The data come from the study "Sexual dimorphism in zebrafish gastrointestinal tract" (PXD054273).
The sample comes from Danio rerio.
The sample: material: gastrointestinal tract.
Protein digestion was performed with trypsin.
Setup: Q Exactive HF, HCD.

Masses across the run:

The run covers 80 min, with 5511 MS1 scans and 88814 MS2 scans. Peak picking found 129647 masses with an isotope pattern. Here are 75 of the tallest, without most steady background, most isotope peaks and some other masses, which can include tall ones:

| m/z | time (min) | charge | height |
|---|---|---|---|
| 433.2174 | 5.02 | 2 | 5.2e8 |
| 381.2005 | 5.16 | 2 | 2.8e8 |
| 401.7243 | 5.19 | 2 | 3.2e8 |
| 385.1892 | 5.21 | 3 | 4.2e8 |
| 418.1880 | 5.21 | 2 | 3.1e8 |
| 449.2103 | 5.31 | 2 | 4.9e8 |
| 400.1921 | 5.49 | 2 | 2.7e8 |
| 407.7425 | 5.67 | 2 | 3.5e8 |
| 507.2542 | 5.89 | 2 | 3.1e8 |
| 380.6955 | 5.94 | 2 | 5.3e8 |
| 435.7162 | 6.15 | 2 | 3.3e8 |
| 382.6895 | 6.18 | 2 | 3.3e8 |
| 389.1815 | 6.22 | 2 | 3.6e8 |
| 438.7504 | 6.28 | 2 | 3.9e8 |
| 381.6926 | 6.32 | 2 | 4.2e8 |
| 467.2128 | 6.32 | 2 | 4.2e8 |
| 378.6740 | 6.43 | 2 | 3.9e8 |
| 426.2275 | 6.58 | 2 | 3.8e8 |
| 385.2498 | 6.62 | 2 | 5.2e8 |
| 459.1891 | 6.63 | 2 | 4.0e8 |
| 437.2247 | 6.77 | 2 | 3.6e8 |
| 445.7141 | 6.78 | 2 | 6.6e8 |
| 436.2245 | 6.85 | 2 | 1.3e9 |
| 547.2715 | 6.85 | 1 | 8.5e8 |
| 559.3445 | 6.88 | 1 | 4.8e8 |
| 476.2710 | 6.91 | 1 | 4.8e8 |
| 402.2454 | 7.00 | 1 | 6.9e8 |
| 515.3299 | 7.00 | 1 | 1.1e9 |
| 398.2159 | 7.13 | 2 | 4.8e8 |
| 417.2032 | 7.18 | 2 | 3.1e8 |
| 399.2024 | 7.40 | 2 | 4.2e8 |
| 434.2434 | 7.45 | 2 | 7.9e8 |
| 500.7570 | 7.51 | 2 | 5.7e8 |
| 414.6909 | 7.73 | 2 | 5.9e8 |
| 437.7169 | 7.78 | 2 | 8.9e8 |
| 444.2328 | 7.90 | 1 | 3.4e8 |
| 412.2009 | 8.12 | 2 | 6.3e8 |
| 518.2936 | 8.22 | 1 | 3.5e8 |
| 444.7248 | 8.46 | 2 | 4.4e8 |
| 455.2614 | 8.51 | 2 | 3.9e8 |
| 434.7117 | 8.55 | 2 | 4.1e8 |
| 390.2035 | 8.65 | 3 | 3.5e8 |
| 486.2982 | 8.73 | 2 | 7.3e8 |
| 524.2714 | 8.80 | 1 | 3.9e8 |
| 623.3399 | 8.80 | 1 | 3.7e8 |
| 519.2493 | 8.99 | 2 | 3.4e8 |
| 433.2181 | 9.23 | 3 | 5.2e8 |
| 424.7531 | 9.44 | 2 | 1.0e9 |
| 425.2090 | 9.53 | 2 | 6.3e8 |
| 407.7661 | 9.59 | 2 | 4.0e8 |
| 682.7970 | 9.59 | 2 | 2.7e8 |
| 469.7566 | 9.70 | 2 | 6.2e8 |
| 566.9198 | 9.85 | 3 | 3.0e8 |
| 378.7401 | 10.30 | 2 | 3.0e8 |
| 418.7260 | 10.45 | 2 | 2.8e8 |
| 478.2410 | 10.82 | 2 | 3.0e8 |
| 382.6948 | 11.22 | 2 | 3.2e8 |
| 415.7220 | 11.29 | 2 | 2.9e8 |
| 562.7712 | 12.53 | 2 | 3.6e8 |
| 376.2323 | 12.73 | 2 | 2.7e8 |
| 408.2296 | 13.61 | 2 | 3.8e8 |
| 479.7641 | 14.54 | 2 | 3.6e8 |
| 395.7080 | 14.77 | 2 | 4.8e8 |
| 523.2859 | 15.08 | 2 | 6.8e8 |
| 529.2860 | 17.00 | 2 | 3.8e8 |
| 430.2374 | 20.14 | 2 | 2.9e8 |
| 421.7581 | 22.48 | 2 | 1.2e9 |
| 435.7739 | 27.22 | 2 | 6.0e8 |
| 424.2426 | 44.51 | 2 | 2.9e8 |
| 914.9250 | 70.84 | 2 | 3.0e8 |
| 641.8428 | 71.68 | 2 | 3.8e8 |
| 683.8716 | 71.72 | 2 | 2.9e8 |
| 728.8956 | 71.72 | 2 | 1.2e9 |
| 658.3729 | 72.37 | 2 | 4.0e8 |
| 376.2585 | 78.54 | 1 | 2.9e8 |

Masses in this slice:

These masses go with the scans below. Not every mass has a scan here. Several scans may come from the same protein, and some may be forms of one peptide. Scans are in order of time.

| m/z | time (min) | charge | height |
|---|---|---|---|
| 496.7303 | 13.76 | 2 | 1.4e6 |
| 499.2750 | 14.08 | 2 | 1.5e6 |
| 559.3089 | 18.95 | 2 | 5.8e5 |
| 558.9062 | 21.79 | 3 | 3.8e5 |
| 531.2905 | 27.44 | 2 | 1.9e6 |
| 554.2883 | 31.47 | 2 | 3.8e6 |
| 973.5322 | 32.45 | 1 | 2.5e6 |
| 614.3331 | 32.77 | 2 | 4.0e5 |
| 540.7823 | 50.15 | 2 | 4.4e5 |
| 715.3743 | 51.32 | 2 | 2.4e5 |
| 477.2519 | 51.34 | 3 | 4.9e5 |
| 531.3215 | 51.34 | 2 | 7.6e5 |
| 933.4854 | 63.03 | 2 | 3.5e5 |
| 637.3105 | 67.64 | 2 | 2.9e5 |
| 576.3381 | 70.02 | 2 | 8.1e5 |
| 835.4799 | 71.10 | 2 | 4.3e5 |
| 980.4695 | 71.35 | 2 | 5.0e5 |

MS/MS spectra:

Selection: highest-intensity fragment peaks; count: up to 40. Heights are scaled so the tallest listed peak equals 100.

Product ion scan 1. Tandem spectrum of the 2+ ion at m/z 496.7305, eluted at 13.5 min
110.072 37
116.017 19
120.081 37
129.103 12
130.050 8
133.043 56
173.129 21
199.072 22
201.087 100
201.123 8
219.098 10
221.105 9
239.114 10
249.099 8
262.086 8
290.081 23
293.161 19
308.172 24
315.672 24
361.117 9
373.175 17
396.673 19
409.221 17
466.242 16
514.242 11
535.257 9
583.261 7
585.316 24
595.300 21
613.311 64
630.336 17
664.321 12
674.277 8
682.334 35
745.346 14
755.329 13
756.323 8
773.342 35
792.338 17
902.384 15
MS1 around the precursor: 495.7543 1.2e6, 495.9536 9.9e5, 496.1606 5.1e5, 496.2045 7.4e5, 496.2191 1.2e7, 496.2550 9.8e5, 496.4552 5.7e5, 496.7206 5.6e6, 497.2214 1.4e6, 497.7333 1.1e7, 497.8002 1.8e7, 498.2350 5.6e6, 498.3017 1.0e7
Putative peptide: no peptide assigned

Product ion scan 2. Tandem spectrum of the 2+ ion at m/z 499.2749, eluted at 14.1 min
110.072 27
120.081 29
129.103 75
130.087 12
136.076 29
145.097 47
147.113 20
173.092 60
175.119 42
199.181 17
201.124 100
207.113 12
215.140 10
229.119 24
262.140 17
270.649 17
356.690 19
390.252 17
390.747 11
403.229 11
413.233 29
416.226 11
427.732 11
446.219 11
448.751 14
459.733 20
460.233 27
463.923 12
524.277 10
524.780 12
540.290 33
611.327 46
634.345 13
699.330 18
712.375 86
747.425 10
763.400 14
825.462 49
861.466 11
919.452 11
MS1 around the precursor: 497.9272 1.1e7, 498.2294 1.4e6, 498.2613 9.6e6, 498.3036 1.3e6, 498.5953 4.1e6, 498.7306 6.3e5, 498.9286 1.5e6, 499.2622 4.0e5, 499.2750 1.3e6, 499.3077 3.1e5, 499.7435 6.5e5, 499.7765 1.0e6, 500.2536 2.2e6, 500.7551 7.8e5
Putative peptide: TALTAHLDR (99%)
Protein: N-acetyltransferase 16, like isoform X1 (nat16l, F1QKD7)
Ions assigned: 110.07 (H immonium), 145.10 (a(2)), 173.09 (b(2)), 175.12 (y(1)), 201.12 (int(LD-CO)), 215.14 (int(LT)), 229.12 (int(LD)), 270.65 (y(4)++), 356.69 (y(6)++), 403.23 (y(3)), 413.23 (y(7)++), 448.75 (y(8)++), 540.29 (y(4)), 611.33 (y(5)), 712.38 (y(6)), 825.46 (y(7))

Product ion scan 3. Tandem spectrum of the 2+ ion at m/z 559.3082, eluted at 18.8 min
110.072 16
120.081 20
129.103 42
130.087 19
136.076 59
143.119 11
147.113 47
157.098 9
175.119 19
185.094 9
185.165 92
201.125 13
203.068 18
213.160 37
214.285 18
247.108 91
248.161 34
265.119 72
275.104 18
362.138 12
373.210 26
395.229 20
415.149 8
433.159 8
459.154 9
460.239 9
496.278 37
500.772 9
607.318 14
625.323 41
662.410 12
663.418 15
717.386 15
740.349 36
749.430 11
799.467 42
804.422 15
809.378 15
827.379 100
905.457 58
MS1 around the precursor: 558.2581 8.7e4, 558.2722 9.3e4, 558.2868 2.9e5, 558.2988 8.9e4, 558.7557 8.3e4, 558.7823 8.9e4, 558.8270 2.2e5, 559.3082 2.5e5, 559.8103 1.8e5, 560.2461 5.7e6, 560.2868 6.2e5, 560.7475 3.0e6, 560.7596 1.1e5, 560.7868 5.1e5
Putative peptide: VLTSGSLSPEK (99%)
Protein: Cleavage stimulation factor subunit 3 (cstf3, F1QIB2)
Ions assigned: 129.10 (y(1)-H2O), 130.09 (y(1)-NH3), 147.11 (y(1)), 185.17 (a(2)), 213.16 (b(2)), 373.21 (y(3)), 460.24 (y(4)), 500.77 (y(10)-H2O++), 717.39 (y(7)), 804.42 (y(8)), 905.46 (y(9))
Further peaks fit a co-eluting peptide: EYSDETFTK (2+), giving 248.16 (y(2)), 395.23 (y(3)), 496.28 (y(4)), 625.32 (y(5)), 740.35 (y(6)), 827.38 (y(7))

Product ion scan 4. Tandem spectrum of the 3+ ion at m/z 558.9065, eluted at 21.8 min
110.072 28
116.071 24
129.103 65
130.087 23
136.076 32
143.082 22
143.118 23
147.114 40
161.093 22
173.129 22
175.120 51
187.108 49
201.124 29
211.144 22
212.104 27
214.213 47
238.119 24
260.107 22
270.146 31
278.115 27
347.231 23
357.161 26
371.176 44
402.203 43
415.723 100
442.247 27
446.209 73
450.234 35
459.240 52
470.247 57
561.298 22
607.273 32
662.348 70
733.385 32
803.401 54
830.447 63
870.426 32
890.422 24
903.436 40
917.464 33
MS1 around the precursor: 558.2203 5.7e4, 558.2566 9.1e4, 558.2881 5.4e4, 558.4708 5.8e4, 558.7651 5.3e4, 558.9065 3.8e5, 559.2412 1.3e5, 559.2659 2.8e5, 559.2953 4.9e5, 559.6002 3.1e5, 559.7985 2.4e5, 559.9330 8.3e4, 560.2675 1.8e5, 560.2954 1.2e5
Putative peptide: STDAGDEEGDC[+57.0215]LHIR (55%); or another sequence or form (45%)
Protein: Beta-1,4 N-acetylgalactosaminyltransferase (b4galnt1a, A1L229), if the peptide is right
Ions assigned: 110.07 (H immonium), 161.09 (a(2)), 175.12 (y(1)), 870.43 (y(7))

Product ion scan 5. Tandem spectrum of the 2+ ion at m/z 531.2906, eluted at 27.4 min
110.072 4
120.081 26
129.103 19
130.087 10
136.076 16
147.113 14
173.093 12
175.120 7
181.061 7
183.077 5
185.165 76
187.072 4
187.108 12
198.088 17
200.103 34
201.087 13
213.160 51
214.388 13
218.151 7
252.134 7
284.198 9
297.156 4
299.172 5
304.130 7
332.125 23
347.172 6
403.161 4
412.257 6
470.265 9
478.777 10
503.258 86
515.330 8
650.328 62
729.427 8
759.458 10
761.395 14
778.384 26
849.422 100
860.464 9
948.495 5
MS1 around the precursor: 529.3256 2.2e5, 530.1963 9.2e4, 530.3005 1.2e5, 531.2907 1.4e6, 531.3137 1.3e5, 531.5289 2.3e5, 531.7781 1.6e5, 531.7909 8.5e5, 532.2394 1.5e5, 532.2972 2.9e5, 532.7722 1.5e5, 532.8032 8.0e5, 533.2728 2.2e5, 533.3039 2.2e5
Putative peptide: LVAQFPSSGR (99%)
Protein: Cleavage stimulation factor subunit 3 (cstf3, F1QIB2)
Ions assigned: 120.08 (F immonium), 175.12 (y(1)), 185.17 (a(2)), 200.10 (int(AQ)), 213.16 (b(2)), 252.13 (y(5)++), 284.20 (b(3)), 299.17 (int(VAQ)), 347.17 (int(AQF)), 412.26 (b(4)), 503.26 (y(5)), 650.33 (y(6)), 778.38 (y(7)), 849.42 (y(8)), 948.50 (y(9))

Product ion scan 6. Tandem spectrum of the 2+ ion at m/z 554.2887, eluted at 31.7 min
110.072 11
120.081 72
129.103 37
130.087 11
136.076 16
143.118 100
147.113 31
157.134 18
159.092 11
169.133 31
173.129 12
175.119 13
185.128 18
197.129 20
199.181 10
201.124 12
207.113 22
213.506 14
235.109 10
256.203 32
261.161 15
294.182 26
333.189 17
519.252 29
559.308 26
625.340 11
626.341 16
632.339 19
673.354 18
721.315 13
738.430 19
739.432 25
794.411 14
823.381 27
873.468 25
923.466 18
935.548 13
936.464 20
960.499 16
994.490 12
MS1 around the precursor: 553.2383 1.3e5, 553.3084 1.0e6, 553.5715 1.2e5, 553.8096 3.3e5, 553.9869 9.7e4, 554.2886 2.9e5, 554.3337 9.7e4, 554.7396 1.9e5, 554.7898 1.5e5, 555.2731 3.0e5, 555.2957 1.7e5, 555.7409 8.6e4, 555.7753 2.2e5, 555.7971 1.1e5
Putative peptide: FSSLNPDLSK (99%)
Protein: Adhesion G protein-coupled receptor E5 isoform X1 (adgre5b.1, A0A8M2BIB9)
Ions assigned: 120.08 (F immonium), 129.10 (y(1)-H2O), 130.09 (y(1)-NH3), 147.11 (y(1)), 207.11 (a(2)), 235.11 (b(2)), 559.31 (y(5)), 673.35 (y(6)), 873.47 (y(8)), 960.50 (y(9))

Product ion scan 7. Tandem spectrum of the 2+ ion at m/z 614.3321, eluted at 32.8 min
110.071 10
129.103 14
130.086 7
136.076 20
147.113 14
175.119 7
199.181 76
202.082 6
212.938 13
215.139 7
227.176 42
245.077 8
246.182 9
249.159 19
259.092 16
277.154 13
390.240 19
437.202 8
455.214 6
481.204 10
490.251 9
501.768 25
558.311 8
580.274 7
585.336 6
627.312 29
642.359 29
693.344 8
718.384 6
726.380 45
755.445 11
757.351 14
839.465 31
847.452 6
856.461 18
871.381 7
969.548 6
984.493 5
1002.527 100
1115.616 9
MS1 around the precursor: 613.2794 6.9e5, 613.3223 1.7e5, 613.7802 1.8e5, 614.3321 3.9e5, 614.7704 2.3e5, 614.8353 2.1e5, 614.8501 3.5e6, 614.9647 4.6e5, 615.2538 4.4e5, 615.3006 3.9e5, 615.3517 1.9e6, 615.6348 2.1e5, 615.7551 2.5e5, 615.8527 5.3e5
Putative peptide: EEITLGGPVGQK (90%)
Protein: Lissencephaly-1 homolog B (pafah1b1b, Q803D2)
Ions assigned: 129.10 (y(1)-H2O), 130.09 (y(1)-NH3), 147.11 (y(1)), 259.09 (b(2)), 455.21 (b(4)-H2O), 585.34 (y(6)), 642.36 (y(7)), 755.45 (y(8)), 839.47 (y(9)-NH3)
Further peaks fit a co-eluting peptide: IIYIVHDEVK (2+), giving 227.18 (b(2)), 246.18 (y(2)), 390.24 (b(3)), 490.25 (y(4)), 627.31 (y(5)), 726.38 (y(6)), 1002.53 (y(8)), 1115.62 (y(9))

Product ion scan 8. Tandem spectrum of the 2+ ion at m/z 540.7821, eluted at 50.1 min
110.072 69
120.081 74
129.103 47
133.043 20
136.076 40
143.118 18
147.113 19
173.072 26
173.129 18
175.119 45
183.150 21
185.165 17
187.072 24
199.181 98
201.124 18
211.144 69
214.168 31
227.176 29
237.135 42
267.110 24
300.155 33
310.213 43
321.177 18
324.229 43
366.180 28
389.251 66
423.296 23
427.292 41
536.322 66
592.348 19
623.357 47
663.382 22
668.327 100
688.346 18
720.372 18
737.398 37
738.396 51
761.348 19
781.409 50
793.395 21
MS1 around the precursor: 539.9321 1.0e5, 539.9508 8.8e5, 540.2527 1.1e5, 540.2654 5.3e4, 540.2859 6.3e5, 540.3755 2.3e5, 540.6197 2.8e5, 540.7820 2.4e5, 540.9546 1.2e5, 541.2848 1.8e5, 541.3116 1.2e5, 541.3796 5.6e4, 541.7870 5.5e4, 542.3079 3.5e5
Putative peptide: ADLIEFASSK (99%)
Protein: Malonyl-CoA decarboxylase, mitochondrial (mlycd, A3KP65)
Ions assigned: 120.08 (F immonium), 129.10 (y(1)-H2O), 147.11 (y(1)), 187.07 (b(2)), 300.16 (b(3)), 321.18 (y(3)), 668.33 (y(6)), 781.41 (y(7))

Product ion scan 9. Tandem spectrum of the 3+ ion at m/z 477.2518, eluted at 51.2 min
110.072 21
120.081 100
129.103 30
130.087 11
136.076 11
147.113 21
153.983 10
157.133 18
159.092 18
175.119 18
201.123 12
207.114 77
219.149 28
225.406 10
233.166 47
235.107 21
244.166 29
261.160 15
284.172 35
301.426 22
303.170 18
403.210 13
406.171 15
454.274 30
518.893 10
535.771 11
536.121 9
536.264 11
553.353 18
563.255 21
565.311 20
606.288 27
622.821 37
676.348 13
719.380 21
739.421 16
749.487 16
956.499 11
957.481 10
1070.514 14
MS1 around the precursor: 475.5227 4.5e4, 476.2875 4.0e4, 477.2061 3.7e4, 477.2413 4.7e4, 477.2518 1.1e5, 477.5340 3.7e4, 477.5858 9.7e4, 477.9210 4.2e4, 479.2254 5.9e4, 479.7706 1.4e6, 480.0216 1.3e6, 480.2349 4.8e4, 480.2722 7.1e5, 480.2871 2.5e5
Putative peptide: IFVNGC[+57.0215]WVGIHK (99%)
Protein: DNA-directed RNA polymerase subunit beta (polr2b, A0A8M1N6S0)
Ions assigned: 110.07 (H immonium), 120.08 (F immonium), 129.10 (y(1)-H2O), 130.09 (y(1)-NH3), 147.11 (y(1)), 159.09 (W immonium), 233.17 (a(2)), 261.16 (b(2)), 284.17 (y(2)), 454.27 (y(4)), 535.77 (y(9)++), 553.35 (y(5)), 739.42 (y(6)), 1070.51 (y(9))

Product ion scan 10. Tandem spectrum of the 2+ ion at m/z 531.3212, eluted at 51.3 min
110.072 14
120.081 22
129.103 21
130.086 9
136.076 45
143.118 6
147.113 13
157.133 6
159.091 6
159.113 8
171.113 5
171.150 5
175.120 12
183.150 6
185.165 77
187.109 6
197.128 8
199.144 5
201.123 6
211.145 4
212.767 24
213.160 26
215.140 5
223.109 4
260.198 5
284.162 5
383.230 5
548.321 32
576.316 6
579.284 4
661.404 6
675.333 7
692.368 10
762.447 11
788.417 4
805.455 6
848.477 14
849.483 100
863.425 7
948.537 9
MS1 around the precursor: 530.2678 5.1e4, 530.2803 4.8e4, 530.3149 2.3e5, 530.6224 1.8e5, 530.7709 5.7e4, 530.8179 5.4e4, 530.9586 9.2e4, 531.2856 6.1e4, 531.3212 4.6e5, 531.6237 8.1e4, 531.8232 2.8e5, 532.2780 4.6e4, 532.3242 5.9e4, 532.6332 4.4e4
Putative peptide: IVSTLPYIR (99%)
Protein: DNA-directed RNA polymerase subunit beta (polr2b, A0A8M1N6S0)
Ions assigned: 136.08 (Y immonium), 159.11 (int(VS-CO)), 175.12 (y(1)), 183.15 (int(LP-CO)), 185.17 (a(2)), 187.11 (int(VS)), 197.13 (int(TL-H2O)), 211.15 (int(LP)), 213.16 (b(2)), 215.14 (int(TL)), 383.23 (b(4)-H2O), 548.32 (y(4)), 661.40 (y(5)), 762.45 (y(6)), 849.48 (y(7))

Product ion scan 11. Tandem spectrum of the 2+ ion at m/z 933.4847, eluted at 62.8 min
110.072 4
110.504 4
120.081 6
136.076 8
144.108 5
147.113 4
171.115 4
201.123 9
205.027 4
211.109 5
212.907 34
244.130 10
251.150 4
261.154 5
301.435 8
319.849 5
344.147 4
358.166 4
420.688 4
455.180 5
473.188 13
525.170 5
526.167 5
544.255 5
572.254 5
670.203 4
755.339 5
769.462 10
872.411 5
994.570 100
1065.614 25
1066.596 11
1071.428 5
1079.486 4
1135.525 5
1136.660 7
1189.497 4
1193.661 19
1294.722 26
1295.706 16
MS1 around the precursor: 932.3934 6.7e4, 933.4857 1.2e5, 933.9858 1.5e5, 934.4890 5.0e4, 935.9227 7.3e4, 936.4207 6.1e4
Putative peptide: EVEDVTGAAPGAPALEALR (90%)
Protein: Malonyl-CoA decarboxylase, mitochondrial (mlycd, A3KP65)
Ions assigned: 201.12 (a(2)), 211.11 (b(2)-H2O), 344.15 (int(VED)), 358.17 (b(3)), 455.18 (b(4)-H2O), 473.19 (b(4)), 572.25 (b(5)), 769.46 (y(7)), 872.41 (b(9)), 994.57 (y(10)), 1065.61 (y(11)), 1079.49 (b(12)-H2O), 1136.66 (y(12)), 1193.66 (y(13)), 1294.72 (y(14))

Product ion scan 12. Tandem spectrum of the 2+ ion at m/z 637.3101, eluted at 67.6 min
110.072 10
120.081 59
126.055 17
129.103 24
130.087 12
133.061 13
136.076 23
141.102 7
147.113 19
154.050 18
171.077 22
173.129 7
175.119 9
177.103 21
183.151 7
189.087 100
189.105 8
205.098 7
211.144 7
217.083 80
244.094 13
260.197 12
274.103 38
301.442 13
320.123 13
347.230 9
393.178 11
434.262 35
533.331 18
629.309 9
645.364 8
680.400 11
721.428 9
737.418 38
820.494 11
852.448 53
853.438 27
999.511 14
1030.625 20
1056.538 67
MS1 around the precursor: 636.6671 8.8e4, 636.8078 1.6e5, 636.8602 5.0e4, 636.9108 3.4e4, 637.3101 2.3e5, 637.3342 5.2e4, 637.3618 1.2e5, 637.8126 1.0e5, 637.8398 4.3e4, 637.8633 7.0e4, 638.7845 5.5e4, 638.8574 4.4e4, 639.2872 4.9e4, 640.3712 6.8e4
Putative peptide: SEGFDGFVSSLK at M+1 (99%)
Protein: N-acetyltransferase 16, like isoform X1 (nat16l, F1QKD7)
Ions assigned: 120.08 (F immonium), 129.10 (y(1)-H2O), 130.09 (y(1)-NH3), 147.11 (y(1)), 177.10 (int(GF-CO)), 189.09 (a(2)), 205.10 (int(GF)), 217.08 (b(2)), 260.20 (y(2)), 274.10 (b(3)), 320.12 (int(GFD)), 347.23 (y(3)), 434.26 (y(4)), 533.33 (y(5)), 680.40 (y(6)), 737.42 (y(7)), 852.45 (y(8)), 999.51 (y(9)), 1056.54 (y(10))

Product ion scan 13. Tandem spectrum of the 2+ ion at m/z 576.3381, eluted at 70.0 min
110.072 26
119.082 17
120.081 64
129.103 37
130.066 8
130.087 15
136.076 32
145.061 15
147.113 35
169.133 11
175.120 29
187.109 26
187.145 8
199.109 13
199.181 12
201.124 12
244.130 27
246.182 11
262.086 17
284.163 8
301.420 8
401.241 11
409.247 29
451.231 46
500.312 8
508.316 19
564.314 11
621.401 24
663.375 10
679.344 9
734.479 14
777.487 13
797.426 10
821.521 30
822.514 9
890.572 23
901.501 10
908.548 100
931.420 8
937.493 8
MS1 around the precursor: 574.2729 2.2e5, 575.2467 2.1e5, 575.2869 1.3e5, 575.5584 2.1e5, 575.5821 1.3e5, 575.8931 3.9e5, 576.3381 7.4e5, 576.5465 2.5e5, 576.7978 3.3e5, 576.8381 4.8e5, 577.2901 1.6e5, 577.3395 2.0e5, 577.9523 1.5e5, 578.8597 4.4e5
Putative peptide: SGVSSLLVYVK (99%)
Protein: Conserved oligomeric Golgi complex subunit 1 isoform X1 (cog1, A0AC58J304)
Ions assigned: 129.10 (y(1)-H2O), 130.09 (y(1)-NH3), 136.08 (Y immonium), 145.06 (b(2)), 147.11 (y(1)), 187.11 (int(VS)), 201.12 (int(SL)), 244.13 (b(3)), 246.18 (y(2)), 401.24 (int(SSLL)), 409.25 (y(3)), 508.32 (y(4)), 621.40 (y(5)), 734.48 (y(6)), 821.52 (y(7)), 908.55 (y(8))

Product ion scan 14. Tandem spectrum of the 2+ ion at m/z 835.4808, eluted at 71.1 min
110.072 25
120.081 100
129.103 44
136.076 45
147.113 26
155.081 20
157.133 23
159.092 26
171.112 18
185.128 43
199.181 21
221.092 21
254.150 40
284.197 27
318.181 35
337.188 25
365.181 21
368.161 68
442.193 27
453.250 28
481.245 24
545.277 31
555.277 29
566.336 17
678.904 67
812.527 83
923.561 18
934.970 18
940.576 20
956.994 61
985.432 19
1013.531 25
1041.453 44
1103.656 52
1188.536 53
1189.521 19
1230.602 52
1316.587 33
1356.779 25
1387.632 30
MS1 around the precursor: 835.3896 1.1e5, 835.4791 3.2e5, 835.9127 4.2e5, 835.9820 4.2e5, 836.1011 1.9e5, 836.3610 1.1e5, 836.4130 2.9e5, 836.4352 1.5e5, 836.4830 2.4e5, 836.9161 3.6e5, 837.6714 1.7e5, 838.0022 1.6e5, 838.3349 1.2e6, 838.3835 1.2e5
Putative peptide: LAEPGVYQPLLSIAAK (90%)
Protein: Condensin complex subunit 1 (ncapd2, A0A8M1NUS6)
Ions assigned: 129.10 (y(1)-H2O), 136.08 (Y immonium), 147.11 (y(1)), 157.13 (a(2)), 185.13 (b(2)), 254.15 (int(PGV)), 678.90 (y(13)++), 812.53 (y(8)), 923.56 (y(9)-NH3), 940.58 (y(9)), 1103.66 (y(10)), 1356.78 (y(13))

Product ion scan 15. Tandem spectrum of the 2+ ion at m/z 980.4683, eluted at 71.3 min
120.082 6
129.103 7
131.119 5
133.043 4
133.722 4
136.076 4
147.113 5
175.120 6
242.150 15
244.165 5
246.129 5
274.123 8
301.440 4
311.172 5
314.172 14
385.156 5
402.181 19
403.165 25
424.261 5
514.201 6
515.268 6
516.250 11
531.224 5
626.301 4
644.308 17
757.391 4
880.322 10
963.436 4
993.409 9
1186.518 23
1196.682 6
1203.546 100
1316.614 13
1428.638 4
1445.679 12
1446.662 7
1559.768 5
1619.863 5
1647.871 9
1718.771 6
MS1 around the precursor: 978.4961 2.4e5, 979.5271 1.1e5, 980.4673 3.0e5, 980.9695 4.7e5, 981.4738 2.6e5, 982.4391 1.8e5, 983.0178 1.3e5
Putative peptide: not identified

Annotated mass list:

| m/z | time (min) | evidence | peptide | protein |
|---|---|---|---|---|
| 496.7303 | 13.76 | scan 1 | unassigned | - |
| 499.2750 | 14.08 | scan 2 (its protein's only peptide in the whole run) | TALTAHLDR | nat16l (rests on one peptide) |
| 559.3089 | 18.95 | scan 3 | VLTSGSLSPEK | cstf3 |
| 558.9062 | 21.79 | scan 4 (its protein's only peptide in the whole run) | STDAGDEEGDC[+57.0215]LHIR (uncertain) | b4galnt1a, if the peptide is right (rests on one peptide) |
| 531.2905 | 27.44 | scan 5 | LVAQFPSSGR | cstf3 |
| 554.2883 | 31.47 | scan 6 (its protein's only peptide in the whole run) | FSSLNPDLSK | adgre5b.1 (rests on one peptide) |
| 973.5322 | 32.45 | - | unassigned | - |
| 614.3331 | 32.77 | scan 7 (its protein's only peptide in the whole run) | EEITLGGPVGQK | pafah1b1b (rests on one peptide) |
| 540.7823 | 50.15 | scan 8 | ADLIEFASSK | mlycd |
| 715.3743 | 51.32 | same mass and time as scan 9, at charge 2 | IFVNGC[+57.0215]WVGIHK | polr2b |
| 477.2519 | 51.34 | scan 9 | IFVNGC[+57.0215]WVGIHK | polr2b |
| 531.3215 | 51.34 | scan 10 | IVSTLPYIR | polr2b |
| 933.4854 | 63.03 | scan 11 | EVEDVTGAAPGAPALEALR | mlycd |
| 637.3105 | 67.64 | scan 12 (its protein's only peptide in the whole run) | SEGFDGFVSSLK at M+1 | nat16l (rests on one peptide) |
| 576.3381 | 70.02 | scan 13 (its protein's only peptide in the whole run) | SGVSSLLVYVK | cog1 (rests on one peptide) |
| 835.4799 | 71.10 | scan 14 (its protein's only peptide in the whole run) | LAEPGVYQPLLSIAAK | ncapd2 (rests on one peptide) |
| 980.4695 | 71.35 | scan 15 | unassigned | - |

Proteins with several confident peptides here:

- Scans 2 and 12: 2 peptides of N-acetyltransferase 16, like isoform X1 (nat16l, F1QKD7). These scans cover residues 147-158 and 271-279 of its 328 residues.
- Scans 3 and 5: 2 peptides of Cleavage stimulation factor subunit 3 (cstf3, F1QIB2). These scans cover residues 57-66 and 470-480 of its 716 residues.
- Scans 8 and 11: 2 peptides of Malonyl-CoA decarboxylase, mitochondrial (mlycd, A3KP65). These scans cover residues 165-174 and 369-387 of its 504 residues.
- Scans 9 and 10: 2 peptides of DNA-directed RNA polymerase subunit beta (polr2b, A0A8M1N6S0). These scans cover residues 256-264 and 567-578 of its 1174 residues.